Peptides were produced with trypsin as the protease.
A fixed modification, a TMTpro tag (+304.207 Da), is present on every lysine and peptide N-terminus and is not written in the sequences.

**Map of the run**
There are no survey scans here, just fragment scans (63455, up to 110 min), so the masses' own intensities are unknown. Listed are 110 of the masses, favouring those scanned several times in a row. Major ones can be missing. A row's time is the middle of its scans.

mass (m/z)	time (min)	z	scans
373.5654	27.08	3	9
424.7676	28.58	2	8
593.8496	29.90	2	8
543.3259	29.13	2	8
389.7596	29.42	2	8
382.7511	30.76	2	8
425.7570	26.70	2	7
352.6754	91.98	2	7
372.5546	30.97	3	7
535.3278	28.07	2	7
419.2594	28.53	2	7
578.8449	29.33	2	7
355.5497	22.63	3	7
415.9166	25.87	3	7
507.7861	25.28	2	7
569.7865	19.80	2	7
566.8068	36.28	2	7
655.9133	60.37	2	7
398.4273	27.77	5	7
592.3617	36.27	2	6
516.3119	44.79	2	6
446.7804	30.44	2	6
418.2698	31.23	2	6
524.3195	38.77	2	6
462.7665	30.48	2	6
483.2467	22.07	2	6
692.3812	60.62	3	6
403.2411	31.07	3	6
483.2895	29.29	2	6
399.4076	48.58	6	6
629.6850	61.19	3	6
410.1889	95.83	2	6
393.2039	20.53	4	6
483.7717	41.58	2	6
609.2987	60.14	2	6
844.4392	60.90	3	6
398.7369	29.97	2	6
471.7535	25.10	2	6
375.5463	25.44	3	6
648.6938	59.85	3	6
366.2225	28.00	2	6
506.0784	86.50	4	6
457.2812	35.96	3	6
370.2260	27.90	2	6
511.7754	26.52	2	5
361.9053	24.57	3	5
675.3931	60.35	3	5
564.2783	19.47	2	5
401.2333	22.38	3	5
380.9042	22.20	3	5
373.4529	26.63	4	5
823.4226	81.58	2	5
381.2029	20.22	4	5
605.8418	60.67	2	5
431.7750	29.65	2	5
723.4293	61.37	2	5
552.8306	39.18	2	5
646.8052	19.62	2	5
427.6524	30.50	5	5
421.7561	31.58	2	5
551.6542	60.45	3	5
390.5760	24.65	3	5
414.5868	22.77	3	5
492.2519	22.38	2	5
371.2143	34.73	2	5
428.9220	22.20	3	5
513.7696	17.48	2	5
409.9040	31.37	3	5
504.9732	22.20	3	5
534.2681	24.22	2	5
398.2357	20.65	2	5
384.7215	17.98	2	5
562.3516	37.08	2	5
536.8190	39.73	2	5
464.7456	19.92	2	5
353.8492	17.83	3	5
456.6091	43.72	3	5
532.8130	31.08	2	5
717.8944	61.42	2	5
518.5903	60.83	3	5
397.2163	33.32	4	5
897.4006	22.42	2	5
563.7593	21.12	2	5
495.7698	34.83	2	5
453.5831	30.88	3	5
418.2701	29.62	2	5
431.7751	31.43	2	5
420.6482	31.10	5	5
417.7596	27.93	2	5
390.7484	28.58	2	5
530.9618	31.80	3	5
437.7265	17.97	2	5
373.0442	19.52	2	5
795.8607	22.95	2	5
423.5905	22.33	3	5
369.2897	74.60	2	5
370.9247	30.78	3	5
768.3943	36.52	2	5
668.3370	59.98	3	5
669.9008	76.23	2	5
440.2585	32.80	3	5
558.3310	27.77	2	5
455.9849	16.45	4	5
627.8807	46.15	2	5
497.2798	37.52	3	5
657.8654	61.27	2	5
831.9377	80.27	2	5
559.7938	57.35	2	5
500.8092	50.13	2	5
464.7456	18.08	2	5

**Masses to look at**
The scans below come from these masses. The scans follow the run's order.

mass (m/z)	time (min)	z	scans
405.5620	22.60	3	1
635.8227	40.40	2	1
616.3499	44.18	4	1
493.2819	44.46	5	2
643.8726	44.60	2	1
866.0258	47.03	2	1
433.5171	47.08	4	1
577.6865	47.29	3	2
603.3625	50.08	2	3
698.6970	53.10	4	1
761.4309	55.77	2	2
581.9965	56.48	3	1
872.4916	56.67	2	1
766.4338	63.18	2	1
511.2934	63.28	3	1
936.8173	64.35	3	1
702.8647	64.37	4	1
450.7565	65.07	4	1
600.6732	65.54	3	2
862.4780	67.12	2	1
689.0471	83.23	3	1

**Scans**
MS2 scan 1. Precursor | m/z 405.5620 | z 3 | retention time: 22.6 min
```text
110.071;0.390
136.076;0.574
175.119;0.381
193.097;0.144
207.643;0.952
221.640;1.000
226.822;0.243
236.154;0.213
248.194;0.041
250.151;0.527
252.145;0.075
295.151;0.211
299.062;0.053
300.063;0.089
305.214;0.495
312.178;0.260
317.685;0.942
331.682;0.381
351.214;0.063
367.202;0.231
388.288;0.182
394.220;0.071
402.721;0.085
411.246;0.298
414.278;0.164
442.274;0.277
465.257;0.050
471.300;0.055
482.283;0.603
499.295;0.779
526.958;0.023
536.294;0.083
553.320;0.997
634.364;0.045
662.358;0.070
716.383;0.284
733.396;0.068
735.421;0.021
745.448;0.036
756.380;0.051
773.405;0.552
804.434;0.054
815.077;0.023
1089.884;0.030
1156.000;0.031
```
Ranked matches:
1. HGYAAVHR (prob. 99%)
Peak annotations: 110.07 Imm-H; 136.08 Imm-Y; 175.12 y1; 221.64 b1++; 250.15 b2++; 295.15 y2-NH3; 305.21 tag ion; 312.18 y2; 331.68 b3++; 367.20 b4++; 394.22 y3-NH3; 402.72 b5++; 411.25 y3; 414.28 a1; 442.27 b1; 465.26 y4-NH3; 471.30 a2; 482.28 y4; 499.30 b2; 536.29 y5-NH3; 553.32 y5; 634.36 a3; 662.36 b3; 716.38 y6; 733.40 b4; 756.38 y7-NH3; 773.41 y7; 804.43 b5

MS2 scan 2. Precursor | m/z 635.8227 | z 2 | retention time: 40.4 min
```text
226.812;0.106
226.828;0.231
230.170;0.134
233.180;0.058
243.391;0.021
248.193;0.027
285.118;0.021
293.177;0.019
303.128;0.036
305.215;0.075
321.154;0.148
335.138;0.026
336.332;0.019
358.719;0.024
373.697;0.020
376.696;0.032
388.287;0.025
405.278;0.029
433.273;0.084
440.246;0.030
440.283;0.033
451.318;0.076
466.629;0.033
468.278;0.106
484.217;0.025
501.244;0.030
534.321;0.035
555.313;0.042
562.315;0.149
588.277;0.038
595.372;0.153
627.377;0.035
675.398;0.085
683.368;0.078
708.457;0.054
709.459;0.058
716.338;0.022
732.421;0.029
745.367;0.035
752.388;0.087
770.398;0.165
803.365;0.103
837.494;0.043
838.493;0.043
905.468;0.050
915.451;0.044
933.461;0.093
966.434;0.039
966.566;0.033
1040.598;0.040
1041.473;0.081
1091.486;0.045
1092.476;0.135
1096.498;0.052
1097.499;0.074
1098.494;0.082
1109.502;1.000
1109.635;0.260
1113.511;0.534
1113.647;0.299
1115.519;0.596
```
Ranked matches:
1. YSQSYYR (prob. 98%)
Peak annotations: 305.22 tag ion; 321.15 y2-NH3; 440.28 a1; 468.28 b1; 484.22 y3-NH3; 501.24 y3; 555.31 b2; 588.28 y4; 683.37 b3; 716.34 y5; 752.39 b4-H2O; 770.40 b4; 803.37 y6; 905.47 a5; 915.45 b5-H2O; 933.46 b5

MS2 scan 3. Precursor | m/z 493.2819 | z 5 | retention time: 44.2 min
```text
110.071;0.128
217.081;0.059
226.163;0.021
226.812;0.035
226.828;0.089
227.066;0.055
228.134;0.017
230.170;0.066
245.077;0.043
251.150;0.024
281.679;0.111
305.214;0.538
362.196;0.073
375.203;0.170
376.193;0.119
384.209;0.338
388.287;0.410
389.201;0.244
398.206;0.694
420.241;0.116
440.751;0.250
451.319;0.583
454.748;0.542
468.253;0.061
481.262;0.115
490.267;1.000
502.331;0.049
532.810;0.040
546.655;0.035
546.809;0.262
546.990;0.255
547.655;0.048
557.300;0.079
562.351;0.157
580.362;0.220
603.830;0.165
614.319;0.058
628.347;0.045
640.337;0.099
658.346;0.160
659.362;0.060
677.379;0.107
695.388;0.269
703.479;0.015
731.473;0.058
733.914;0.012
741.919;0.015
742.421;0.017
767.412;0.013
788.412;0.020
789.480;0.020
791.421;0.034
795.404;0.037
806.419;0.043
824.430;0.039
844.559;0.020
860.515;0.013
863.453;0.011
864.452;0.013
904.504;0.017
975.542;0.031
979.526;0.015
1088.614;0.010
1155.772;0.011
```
Ranked matches:
1. DHTHLALNKEDEK (prob. 99%)
Peak annotations: 110.07 Imm-H; 217.08 ED-CO internal; 226.16 y1++; 227.07 ED-H2O internal; 228.13 LN internal; 245.08 ED internal; 251.15 HL internal; 281.68 y2-H2O++; 305.21 tag ion; 389.20 b4-H2O++; 398.21 b4++; 420.24 b1; 451.32 y1; 454.75 b5++; 481.26 b6-H2O++; 490.27 b6++; 546.81 b7++; 546.99 b9+++; 557.30 b2; 562.35 y2-H2O; 580.36 y2; 603.83 b8++; 628.35 b11+++; 640.34 b3-H2O; 658.35 b3; 677.38 y3-H2O; 695.39 y3; 731.47 ALNK internal; 733.91 y7-NH3++; 767.41 a4; 789.48 LNKE internal; 791.42 NKED internal; 795.40 b4; 806.42 y4-H2O; 824.43 y4; 979.53 b6

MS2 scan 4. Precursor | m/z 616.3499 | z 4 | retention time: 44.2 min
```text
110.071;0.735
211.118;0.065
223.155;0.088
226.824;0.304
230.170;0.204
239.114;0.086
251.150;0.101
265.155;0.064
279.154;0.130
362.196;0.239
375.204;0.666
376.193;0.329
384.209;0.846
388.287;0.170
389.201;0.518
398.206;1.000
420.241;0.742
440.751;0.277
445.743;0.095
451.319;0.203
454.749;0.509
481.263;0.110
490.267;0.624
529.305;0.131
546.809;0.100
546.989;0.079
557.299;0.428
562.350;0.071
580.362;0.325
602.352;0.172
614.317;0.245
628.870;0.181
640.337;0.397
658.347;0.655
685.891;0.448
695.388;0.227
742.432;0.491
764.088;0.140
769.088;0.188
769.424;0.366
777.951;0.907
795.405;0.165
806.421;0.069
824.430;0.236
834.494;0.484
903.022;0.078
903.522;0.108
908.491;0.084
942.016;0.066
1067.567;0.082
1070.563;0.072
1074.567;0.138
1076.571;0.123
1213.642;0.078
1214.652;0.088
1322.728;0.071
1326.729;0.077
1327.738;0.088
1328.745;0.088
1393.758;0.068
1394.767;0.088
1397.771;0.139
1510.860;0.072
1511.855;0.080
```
Same neutral mass as scan 3, in a different charge state and at about the same time. The peaks in common include that scan's b5++, b6++, b7++, b9+++, y1, y2, y3 and y4.
Ranked matches:
1. DHTHLALNKEDEK (prob. 99%)
Peak annotations: 110.07 Imm-H; 211.12 HT-CO internal; 223.16 HL-CO internal; 239.11 HT internal; 251.15 HL internal; 279.15 b2++; 389.20 b4-H2O++; 398.21 b4++; 420.24 b1; 445.74 b5-H2O++; 451.32 y1; 454.75 b5++; 481.26 b6-H2O++; 490.27 b6++; 529.31 a2; 546.81 b7++; 546.99 b9+++; 557.30 b2; 562.35 y2-H2O; 580.36 y2; 602.35 y10+++; 628.87 y5++; 640.34 b3-H2O; 658.35 b3; 685.89 y6++; 695.39 y3; 742.43 y7++; 777.95 y8++; 795.41 b4; 806.42 y4-H2O; 824.43 y4; 834.49 y9++; 903.02 y10++; 903.52 y10++ 13C; 908.49 b5; 942.02 b11++

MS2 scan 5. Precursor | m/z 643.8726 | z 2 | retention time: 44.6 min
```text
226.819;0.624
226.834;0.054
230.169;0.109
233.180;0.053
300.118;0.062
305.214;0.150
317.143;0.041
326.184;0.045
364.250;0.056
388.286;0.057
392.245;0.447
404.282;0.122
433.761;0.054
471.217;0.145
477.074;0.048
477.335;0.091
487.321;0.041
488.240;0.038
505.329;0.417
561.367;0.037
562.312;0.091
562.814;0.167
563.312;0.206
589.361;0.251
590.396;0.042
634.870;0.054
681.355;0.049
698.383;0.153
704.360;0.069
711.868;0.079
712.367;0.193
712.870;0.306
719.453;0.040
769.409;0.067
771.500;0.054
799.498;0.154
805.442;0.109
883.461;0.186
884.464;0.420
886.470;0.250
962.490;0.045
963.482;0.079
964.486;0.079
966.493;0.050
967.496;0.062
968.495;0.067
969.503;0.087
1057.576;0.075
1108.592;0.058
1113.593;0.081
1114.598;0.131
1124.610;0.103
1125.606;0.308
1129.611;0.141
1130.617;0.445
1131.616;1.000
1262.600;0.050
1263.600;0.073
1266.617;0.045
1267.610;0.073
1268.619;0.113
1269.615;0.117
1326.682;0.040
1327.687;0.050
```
Ranked matches:
1. VGQPLPSER (prob. 90%)
Peak annotations: 305.21 tag ion; 404.28 b1; 471.22 y4-NH3; 488.24 y4; 561.37 a3; 589.36 b3; 634.87 precursor-H2O++; 681.36 y6-NH3; 698.38 y6; 771.50 a5; 799.50 b5; 883.46 y8

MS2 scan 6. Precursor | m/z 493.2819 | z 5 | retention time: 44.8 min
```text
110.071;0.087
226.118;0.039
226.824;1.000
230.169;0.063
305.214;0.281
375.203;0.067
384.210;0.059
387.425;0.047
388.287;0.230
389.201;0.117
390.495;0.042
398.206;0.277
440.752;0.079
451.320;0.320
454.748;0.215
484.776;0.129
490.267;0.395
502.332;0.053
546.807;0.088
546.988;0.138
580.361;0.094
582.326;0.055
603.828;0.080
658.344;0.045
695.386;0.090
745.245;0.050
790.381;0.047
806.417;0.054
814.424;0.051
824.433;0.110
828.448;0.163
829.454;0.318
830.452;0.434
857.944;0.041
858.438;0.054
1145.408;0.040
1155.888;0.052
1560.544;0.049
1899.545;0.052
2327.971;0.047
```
Same precursor as scan 3. The peaks in common include scan 3's b6++, b7++, b8++, b9+++, y1, y2, y3 and y4.
Ranked matches:
1. DHTHLALNKEDEK (prob. 99%)
Peak annotations: 110.07 Imm-H; 305.21 tag ion; 389.20 b4-H2O++; 398.21 b4++; 451.32 y1; 454.75 b5++; 490.27 b6++; 546.81 b7++; 546.99 b9+++; 580.36 y2; 603.83 b8++; 658.34 b3; 695.39 y3; 806.42 y4-H2O; 824.43 y4

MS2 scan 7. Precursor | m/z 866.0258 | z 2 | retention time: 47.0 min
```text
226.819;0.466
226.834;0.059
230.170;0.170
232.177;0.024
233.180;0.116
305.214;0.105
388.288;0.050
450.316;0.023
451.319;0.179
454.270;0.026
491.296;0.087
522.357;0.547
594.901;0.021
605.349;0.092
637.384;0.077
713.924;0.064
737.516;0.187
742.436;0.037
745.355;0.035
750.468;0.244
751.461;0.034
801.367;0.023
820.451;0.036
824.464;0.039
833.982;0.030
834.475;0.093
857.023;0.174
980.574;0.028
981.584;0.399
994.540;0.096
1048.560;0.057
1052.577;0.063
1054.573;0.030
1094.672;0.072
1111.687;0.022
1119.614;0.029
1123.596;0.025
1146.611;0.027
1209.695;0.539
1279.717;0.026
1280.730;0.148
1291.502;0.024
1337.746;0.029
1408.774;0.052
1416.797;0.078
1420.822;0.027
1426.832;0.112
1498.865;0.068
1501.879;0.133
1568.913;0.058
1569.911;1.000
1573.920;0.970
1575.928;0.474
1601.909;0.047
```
Ranked matches:
1. KEDLDAK (prob. 95%)
Peak annotations: 305.21 tag ion; 451.32 y1; 522.36 y2; 605.35 b5++; 637.38 y3; 737.52 b1; 750.47 y4; 857.02 precursor-H2O++; 981.58 b3; 994.54 y6; 1094.67 b4; 1209.70 b5; 1280.73 b6

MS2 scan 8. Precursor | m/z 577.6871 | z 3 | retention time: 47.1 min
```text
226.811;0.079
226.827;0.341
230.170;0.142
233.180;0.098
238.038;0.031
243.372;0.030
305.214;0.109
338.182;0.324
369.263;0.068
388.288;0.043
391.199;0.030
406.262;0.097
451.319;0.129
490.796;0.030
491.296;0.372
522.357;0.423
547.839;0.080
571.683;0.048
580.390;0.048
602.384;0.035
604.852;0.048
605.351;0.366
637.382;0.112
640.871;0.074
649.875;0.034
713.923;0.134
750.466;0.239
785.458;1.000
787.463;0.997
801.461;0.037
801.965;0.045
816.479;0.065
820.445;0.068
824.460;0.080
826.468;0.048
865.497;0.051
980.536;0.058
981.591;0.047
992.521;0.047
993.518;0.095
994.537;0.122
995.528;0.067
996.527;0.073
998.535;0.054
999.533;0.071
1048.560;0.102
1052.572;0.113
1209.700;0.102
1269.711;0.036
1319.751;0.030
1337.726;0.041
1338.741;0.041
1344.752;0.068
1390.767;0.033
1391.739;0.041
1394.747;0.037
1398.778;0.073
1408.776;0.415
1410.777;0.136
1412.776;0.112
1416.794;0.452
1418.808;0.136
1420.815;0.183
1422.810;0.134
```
The same neutral mass as scan 7, at another charge and at about the same time. Shared peaks include scan 7's b3, b5, b5++, y1, y2, y3, y4 and y6.
Ranked matches:
1. KEDLDAK (prob. 99%)
Peak annotations: 305.21 tag ion; 369.26 b1++; 451.32 y1; 491.30 b3++; 522.36 y2; 547.84 b4++; 571.68 precursor-H2O+++; 605.35 b5++; 637.38 y3; 640.87 b6++; 750.47 y4; 865.50 y5; 981.59 b3; 994.54 y6; 1209.70 b5

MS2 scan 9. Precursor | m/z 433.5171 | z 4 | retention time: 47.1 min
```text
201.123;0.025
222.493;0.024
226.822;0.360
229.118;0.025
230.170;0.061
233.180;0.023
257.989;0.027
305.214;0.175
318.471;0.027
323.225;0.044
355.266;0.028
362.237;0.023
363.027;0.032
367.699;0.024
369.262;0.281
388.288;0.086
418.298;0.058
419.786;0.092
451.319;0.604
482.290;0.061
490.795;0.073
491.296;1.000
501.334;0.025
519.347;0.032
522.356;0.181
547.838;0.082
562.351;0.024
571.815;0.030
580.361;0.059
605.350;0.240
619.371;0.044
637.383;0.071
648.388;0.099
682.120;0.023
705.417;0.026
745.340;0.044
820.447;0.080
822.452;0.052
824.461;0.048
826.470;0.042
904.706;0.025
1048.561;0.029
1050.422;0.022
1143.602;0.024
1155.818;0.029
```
Same neutral mass as scan 8, in a different charge state and at about the same time. Recurring here: scan 8's b1++, b3++, b4++, b5++, y1, y2 and y3.
Ranked matches:
1. KEDLDAK (prob. 98%)
Peak annotations: 201.12 DL-CO internal; 229.12 DL internal; 305.21 tag ion; 369.26 b1++; 451.32 y1; 482.29 b3-H2O++; 491.30 b3++; 522.36 y2; 547.84 b4++; 605.35 b5++; 619.37 y3-H2O; 637.38 y3

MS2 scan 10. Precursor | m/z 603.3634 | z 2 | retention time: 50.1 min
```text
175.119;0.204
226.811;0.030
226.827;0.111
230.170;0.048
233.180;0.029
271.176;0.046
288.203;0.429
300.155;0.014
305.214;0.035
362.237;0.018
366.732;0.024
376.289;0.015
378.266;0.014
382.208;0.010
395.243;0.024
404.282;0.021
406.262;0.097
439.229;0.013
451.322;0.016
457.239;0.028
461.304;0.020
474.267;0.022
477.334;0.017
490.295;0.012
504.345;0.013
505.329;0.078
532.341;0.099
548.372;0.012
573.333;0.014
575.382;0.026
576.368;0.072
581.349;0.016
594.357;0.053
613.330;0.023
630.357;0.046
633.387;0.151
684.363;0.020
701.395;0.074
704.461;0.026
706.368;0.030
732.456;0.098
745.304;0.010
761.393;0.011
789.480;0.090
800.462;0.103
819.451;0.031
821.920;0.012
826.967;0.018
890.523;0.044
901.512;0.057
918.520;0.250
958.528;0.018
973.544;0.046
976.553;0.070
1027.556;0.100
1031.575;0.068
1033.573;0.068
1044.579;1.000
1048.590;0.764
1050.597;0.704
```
Ranked matches:
1. TVAGVGEIR (prob. 99%)
Peak annotations: 175.12 y1; 271.18 y2-NH3; 288.20 y2; 300.16 GEI internal; 305.21 tag ion; 378.27 a1; 406.26 b1; 457.24 y4-NH3; 474.27 y4; 477.33 a2; 505.33 b2; 548.37 a3; 573.33 y5; 576.37 b3; 594.36 precursor-H2O++; 613.33 y6-NH3; 630.36 y6; 633.39 b4; 684.36 y7-NH3; 701.40 y7; 704.46 a5; 732.46 b5; 789.48 b6; 800.46 y8; 890.52 a7; 918.52 b7

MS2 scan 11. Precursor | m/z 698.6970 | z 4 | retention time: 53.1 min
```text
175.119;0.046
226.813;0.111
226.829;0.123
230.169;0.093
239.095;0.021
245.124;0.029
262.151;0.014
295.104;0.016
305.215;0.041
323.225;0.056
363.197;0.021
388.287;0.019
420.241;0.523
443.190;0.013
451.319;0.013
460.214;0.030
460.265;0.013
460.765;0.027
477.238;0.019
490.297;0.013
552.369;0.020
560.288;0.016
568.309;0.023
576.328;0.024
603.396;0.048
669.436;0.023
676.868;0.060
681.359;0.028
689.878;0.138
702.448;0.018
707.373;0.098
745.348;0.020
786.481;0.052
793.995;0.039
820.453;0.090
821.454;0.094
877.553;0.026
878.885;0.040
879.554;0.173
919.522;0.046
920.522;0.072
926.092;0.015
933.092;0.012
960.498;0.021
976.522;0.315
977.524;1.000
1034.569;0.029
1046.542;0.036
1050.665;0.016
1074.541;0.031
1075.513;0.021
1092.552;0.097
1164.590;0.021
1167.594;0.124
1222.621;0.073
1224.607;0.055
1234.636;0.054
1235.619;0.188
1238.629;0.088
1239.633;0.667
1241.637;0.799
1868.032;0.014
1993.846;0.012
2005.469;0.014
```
Ranked matches:
1. GQVLAKPGTIKPHTK (prob. 90%)
Peak annotations: 305.22 tag ion; 451.32 y1; 490.30 b2; 552.37 y2; 603.40 b6++; 669.44 b11+++; 702.45 b4; 786.48 y4; 794.00 y9++

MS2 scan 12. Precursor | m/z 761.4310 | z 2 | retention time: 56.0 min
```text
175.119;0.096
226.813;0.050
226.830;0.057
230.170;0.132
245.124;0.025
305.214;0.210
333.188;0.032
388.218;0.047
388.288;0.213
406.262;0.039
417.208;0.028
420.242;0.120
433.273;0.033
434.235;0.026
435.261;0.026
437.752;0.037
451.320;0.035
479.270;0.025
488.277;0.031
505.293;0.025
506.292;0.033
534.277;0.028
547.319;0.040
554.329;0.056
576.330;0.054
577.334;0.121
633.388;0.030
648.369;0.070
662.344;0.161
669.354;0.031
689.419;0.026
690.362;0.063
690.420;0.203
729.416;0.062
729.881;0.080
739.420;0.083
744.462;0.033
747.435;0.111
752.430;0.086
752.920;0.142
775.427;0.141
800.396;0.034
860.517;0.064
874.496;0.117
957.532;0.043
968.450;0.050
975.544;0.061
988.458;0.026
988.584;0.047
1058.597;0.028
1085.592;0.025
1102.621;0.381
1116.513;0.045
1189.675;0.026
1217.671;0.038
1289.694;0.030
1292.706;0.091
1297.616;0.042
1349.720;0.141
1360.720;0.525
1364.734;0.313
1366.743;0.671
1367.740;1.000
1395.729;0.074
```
Ranked matches:
1. DNQIVTLTASR (prob. 99%)
Peak annotations: 175.12 y1; 245.12 y2-NH3; 305.21 tag ion; 333.19 y3; 417.21 y4-NH3; 420.24 b1; 434.24 y4; 506.29 a2; 547.32 y5; 648.37 y6; 662.34 b3; 747.44 y7; 752.43 precursor-H2O++; 752.92 precursor-NH3++; 775.43 b4; 860.52 y8; 874.50 b5; 957.53 b6-H2O; 975.54 b6; 988.58 y9; 1085.59 y10-NH3; 1102.62 y10; 1189.68 b8

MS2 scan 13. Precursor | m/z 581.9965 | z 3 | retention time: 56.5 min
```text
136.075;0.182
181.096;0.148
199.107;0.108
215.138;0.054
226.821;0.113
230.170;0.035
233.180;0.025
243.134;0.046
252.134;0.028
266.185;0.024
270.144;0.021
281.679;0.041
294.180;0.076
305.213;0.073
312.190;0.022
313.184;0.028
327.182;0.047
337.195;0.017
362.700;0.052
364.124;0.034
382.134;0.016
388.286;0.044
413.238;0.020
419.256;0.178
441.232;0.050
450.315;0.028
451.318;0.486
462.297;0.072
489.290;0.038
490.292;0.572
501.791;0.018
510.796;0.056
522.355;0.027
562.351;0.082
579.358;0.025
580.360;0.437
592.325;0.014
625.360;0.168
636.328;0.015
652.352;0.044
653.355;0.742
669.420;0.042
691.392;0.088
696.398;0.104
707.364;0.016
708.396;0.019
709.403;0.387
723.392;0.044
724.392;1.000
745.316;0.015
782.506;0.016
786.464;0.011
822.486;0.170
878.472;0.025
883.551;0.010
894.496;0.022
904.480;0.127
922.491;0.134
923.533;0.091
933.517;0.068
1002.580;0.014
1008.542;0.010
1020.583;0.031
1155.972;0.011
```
Ranked matches:
1. NAYAPTLEEK (prob. 99%)
Peak annotations: 136.08 Imm-Y; 181.10 PT-H2O internal; 199.11 PT internal; 215.14 TL internal; 243.13 LE internal; 252.13 APT-H2O internal; 270.14 APT internal; 281.68 y2-H2O++; 294.18 PTL-H2O internal; 305.21 tag ion; 312.19 PTL internal; 419.26 b1; 441.23 PTLE internal; 451.32 y1; 462.30 a2; 490.29 b2; 501.79 y6-H2O++; 510.80 y6++; 562.35 y2-H2O; 580.36 y2; 625.36 a3; 636.33 b3-NH3; 653.36 b3; 691.39 y3-H2O; 696.40 a4; 707.36 b4-NH3; 709.40 y3; 724.39 b4; 822.49 y4; 894.50 a6; 904.48 b6-H2O; 922.49 b6; 923.53 y5; 1002.58 y6-H2O; 1020.58 y6

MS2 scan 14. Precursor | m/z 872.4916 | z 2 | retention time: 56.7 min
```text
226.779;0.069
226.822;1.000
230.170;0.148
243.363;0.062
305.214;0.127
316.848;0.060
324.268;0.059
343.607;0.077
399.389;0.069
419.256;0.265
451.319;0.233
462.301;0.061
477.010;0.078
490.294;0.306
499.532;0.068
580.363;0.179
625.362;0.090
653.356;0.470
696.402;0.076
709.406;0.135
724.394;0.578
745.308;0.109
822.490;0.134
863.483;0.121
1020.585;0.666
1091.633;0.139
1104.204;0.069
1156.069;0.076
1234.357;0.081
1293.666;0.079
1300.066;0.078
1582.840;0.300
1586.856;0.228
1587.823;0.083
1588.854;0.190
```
Same neutral mass as scan 13, at another charge and at about the same time. The peaks in common include that scan's b2, b3, b4, y1, y2, y3, y4 and y6.
Ranked matches:
1. NAYAPTLEEK (prob. 99%)
Peak annotations: 305.21 tag ion; 419.26 b1; 451.32 y1; 462.30 a2; 490.29 b2; 580.36 y2; 625.36 a3; 653.36 b3; 696.40 a4; 709.41 y3; 724.39 b4; 822.49 y4; 863.48 precursor-H2O++; 1020.59 y6; 1091.63 y7; 1293.67 b9

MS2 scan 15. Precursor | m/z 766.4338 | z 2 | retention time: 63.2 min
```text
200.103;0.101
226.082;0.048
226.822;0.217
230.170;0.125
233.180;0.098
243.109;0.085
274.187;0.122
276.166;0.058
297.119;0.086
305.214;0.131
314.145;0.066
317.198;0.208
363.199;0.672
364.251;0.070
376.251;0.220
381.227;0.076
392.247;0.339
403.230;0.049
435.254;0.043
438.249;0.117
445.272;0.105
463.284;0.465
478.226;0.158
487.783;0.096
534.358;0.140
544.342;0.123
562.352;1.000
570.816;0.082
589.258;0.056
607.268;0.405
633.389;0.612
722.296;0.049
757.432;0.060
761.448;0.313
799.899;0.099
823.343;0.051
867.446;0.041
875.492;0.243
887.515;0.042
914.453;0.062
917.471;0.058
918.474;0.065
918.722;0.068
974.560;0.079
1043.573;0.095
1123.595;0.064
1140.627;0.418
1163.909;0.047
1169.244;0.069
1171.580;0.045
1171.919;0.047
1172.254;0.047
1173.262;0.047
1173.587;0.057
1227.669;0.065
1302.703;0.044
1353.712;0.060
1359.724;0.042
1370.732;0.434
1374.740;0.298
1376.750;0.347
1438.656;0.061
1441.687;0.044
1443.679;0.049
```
Ranked matches:
1. SPPSLTLEEVR (prob. 90%)
Peak annotations: 274.19 y2; 305.21 tag ion; 364.25 a1; 392.25 b1; 403.23 y3; 570.82 y10++; 757.43 precursor-H2O++; 887.52 b6; 1043.57 y9; 1123.60 y10-NH3; 1140.63 y10

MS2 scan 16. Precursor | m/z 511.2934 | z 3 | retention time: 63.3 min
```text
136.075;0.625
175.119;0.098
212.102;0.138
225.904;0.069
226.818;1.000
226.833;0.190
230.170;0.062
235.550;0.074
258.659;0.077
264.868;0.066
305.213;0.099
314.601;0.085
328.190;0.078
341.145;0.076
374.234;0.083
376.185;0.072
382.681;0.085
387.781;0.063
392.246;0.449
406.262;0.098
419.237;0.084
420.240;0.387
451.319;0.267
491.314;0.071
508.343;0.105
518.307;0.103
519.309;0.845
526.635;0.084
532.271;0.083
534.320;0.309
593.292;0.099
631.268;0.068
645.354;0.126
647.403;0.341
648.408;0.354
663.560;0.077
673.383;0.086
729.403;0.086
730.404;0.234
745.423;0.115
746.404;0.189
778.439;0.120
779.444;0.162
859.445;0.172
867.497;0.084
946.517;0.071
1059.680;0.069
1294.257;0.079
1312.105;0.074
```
Ranked matches:
1. SPPSLTLEEVR (prob. 90%)
Peak annotations: 175.12 y1; 305.21 tag ion; 392.25 b1; 532.27 y4; 645.35 y5; 673.38 b4; 746.40 y6; 946.52 y8

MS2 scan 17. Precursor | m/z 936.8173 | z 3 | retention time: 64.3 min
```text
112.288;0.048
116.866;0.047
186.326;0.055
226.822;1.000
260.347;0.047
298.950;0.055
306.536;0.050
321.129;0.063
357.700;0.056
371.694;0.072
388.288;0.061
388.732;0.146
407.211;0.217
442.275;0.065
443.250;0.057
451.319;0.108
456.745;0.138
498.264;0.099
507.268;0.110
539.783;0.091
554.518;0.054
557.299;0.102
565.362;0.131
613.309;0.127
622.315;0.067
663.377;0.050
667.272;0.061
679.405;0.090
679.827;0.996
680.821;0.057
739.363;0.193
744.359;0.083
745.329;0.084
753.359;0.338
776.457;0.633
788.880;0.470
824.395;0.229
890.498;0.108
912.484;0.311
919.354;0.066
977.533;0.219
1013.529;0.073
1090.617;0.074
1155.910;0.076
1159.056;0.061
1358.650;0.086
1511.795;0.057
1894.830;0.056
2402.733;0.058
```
Ranked matches:
1. HDGQAVTTEDFAAAISNPNNK (prob. 99%)
Peak annotations: 371.69 b4++; 388.73 y4++; 407.21 b5++; 442.28 b1; 451.32 y1; 456.75 b6++; 498.26 b7-H2O++; 507.27 b7++; 557.30 b2; 565.36 y2; 613.31 b9-H2O++; 622.32 b9++; 679.41 y3; 679.83 b10++; 744.36 b11-H2O++; 753.36 b11++; 776.46 y4; 788.88 b12++; 824.40 b13++; 890.50 y5; 912.48 b6; 977.53 y6; 1013.53 b7; 1090.62 y7; 1358.65 b10

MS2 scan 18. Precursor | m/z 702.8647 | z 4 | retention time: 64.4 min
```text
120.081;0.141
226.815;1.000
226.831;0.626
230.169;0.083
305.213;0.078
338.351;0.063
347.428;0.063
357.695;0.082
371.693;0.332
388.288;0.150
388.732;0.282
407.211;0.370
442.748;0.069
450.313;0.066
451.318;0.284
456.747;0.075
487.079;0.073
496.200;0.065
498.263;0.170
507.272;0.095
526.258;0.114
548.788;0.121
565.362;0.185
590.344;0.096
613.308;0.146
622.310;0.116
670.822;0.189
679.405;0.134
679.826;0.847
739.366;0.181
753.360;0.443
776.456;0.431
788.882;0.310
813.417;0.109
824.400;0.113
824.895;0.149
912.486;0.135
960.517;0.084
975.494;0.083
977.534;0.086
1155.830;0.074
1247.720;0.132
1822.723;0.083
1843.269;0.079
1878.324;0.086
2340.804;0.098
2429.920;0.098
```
Same neutral mass as scan 17, in a different charge state and at about the same time. Shared peaks include that scan's b12++, b13++, y1, y2, y3, y4, y4++ and y6.
Ranked matches:
1. HDGQAVTTEDFAAAISNPNNK (prob. 99%)
Peak annotations: 120.08 Imm-F; 305.21 tag ion; 371.69 b4++; 388.73 y4++; 407.21 b5++; 451.32 y1; 456.75 b6++; 498.26 b7-H2O++; 507.27 b7++; 548.79 b8-H2O++; 565.36 y2; 613.31 b9-H2O++; 622.31 b9++; 670.82 b10-H2O++; 679.41 y3; 679.83 b10++; 753.36 b11++; 776.46 y4; 788.88 b12++; 813.42 b5; 824.40 b13++; 824.90 b13++ 13C; 912.49 b6; 960.52 y6-NH3; 977.53 y6

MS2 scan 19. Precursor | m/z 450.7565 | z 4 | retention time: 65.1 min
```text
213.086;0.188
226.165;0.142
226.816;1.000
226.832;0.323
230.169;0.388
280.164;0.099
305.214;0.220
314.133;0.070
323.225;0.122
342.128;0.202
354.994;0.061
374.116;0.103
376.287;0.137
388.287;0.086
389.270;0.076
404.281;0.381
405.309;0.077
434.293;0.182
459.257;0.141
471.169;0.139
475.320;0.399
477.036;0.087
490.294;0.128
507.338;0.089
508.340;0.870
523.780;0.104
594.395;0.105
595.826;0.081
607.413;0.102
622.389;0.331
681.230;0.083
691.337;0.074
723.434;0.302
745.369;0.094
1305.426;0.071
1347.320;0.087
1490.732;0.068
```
Ranked matches:
1. VAFTPDEEVGK (prob. 99%)
Peak annotations: 213.09 PD internal; 226.17 y1++; 305.21 tag ion; 314.13 TPD internal; 342.13 PDE internal; 376.29 a1; 404.28 b1; 434.29 y1-NH3; 471.17 PDEE internal; 475.32 b2; 508.34 y2; 594.40 a3; 607.41 y3; 622.39 b3; 723.43 b4

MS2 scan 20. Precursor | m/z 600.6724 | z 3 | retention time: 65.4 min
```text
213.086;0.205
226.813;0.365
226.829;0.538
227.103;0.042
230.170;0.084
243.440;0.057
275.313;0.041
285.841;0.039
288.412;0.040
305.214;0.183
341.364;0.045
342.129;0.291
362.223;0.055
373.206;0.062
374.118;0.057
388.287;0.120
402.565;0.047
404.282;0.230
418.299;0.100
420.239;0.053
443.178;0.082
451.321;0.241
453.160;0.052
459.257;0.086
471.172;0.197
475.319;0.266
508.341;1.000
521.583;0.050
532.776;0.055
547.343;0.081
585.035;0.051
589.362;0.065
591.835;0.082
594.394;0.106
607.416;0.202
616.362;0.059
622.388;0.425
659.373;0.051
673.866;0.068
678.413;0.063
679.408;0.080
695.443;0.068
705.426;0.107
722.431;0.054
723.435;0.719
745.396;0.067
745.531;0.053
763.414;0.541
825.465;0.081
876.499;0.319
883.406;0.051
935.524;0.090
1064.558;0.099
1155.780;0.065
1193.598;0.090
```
The same neutral mass as scan 19, in a different charge state and at about the same time. The peaks in common include that scan's b1, b2, b3, b4, y2 and y3.
Ranked matches:
1. VAFTPDEEVGK (prob. 99%)
Peak annotations: 213.09 PD internal; 305.21 tag ion; 342.13 PDE internal; 374.12 DEE internal; 404.28 b1; 443.18 TPDE internal; 451.32 y1; 471.17 PDEE internal; 475.32 b2; 508.34 y2; 594.39 a3; 607.42 y3; 622.39 b3; 695.44 a4; 705.43 b4-H2O; 723.44 b4; 935.52 b6; 1064.56 b7; 1193.60 b8

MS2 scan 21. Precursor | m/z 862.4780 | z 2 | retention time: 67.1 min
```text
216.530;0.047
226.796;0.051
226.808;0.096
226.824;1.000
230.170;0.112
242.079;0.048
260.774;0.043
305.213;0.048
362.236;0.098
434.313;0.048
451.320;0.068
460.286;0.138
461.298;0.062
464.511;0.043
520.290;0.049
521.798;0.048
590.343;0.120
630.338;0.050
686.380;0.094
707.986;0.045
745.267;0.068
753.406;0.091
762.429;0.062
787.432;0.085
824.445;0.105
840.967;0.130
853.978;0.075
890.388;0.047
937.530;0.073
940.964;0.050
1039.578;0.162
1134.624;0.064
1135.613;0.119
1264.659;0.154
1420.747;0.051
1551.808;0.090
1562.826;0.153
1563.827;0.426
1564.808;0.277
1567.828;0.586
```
Ranked matches:
1. GVEYAITPEIATR (prob. 99%)
Peak annotations: 305.21 tag ion; 362.24 b1; 460.29 y4; 461.30 b2; 590.34 b3; 686.38 y6; 753.41 b4; 787.43 y7; 824.45 b5; 853.98 precursor-NH3++; 937.53 b6; 1134.62 y10; 1135.61 b8; 1264.66 b9

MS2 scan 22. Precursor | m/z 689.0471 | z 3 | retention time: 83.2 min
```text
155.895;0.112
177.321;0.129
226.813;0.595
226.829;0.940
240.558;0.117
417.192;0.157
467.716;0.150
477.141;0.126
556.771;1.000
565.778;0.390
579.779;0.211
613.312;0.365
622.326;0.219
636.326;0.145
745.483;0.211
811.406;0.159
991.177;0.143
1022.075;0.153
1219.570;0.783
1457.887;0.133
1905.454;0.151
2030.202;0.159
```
Ranked matches: unidentified

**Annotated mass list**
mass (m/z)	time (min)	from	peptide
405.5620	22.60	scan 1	HGYAAVHR
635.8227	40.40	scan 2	YSQSYYR
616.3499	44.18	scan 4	DHTHLALNKEDEK
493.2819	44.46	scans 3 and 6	DHTHLALNKEDEK
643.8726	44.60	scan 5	VGQPLPSER
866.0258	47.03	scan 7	KEDLDAK
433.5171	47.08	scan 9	KEDLDAK
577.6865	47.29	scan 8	KEDLDAK
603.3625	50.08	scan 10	TVAGVGEIR
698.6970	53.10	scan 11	GQVLAKPGTIKPHTK
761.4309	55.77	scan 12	DNQIVTLTASR
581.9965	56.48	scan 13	NAYAPTLEEK
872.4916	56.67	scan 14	NAYAPTLEEK
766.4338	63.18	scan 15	SPPSLTLEEVR
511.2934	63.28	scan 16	SPPSLTLEEVR
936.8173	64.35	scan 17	HDGQAVTTEDFAAAISNPNNK
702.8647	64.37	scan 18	HDGQAVTTEDFAAAISNPNNK
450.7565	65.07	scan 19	VAFTPDEEVGK
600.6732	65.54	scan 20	VAFTPDEEVGK
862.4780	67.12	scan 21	GVEYAITPEIATR
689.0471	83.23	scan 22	unlabelled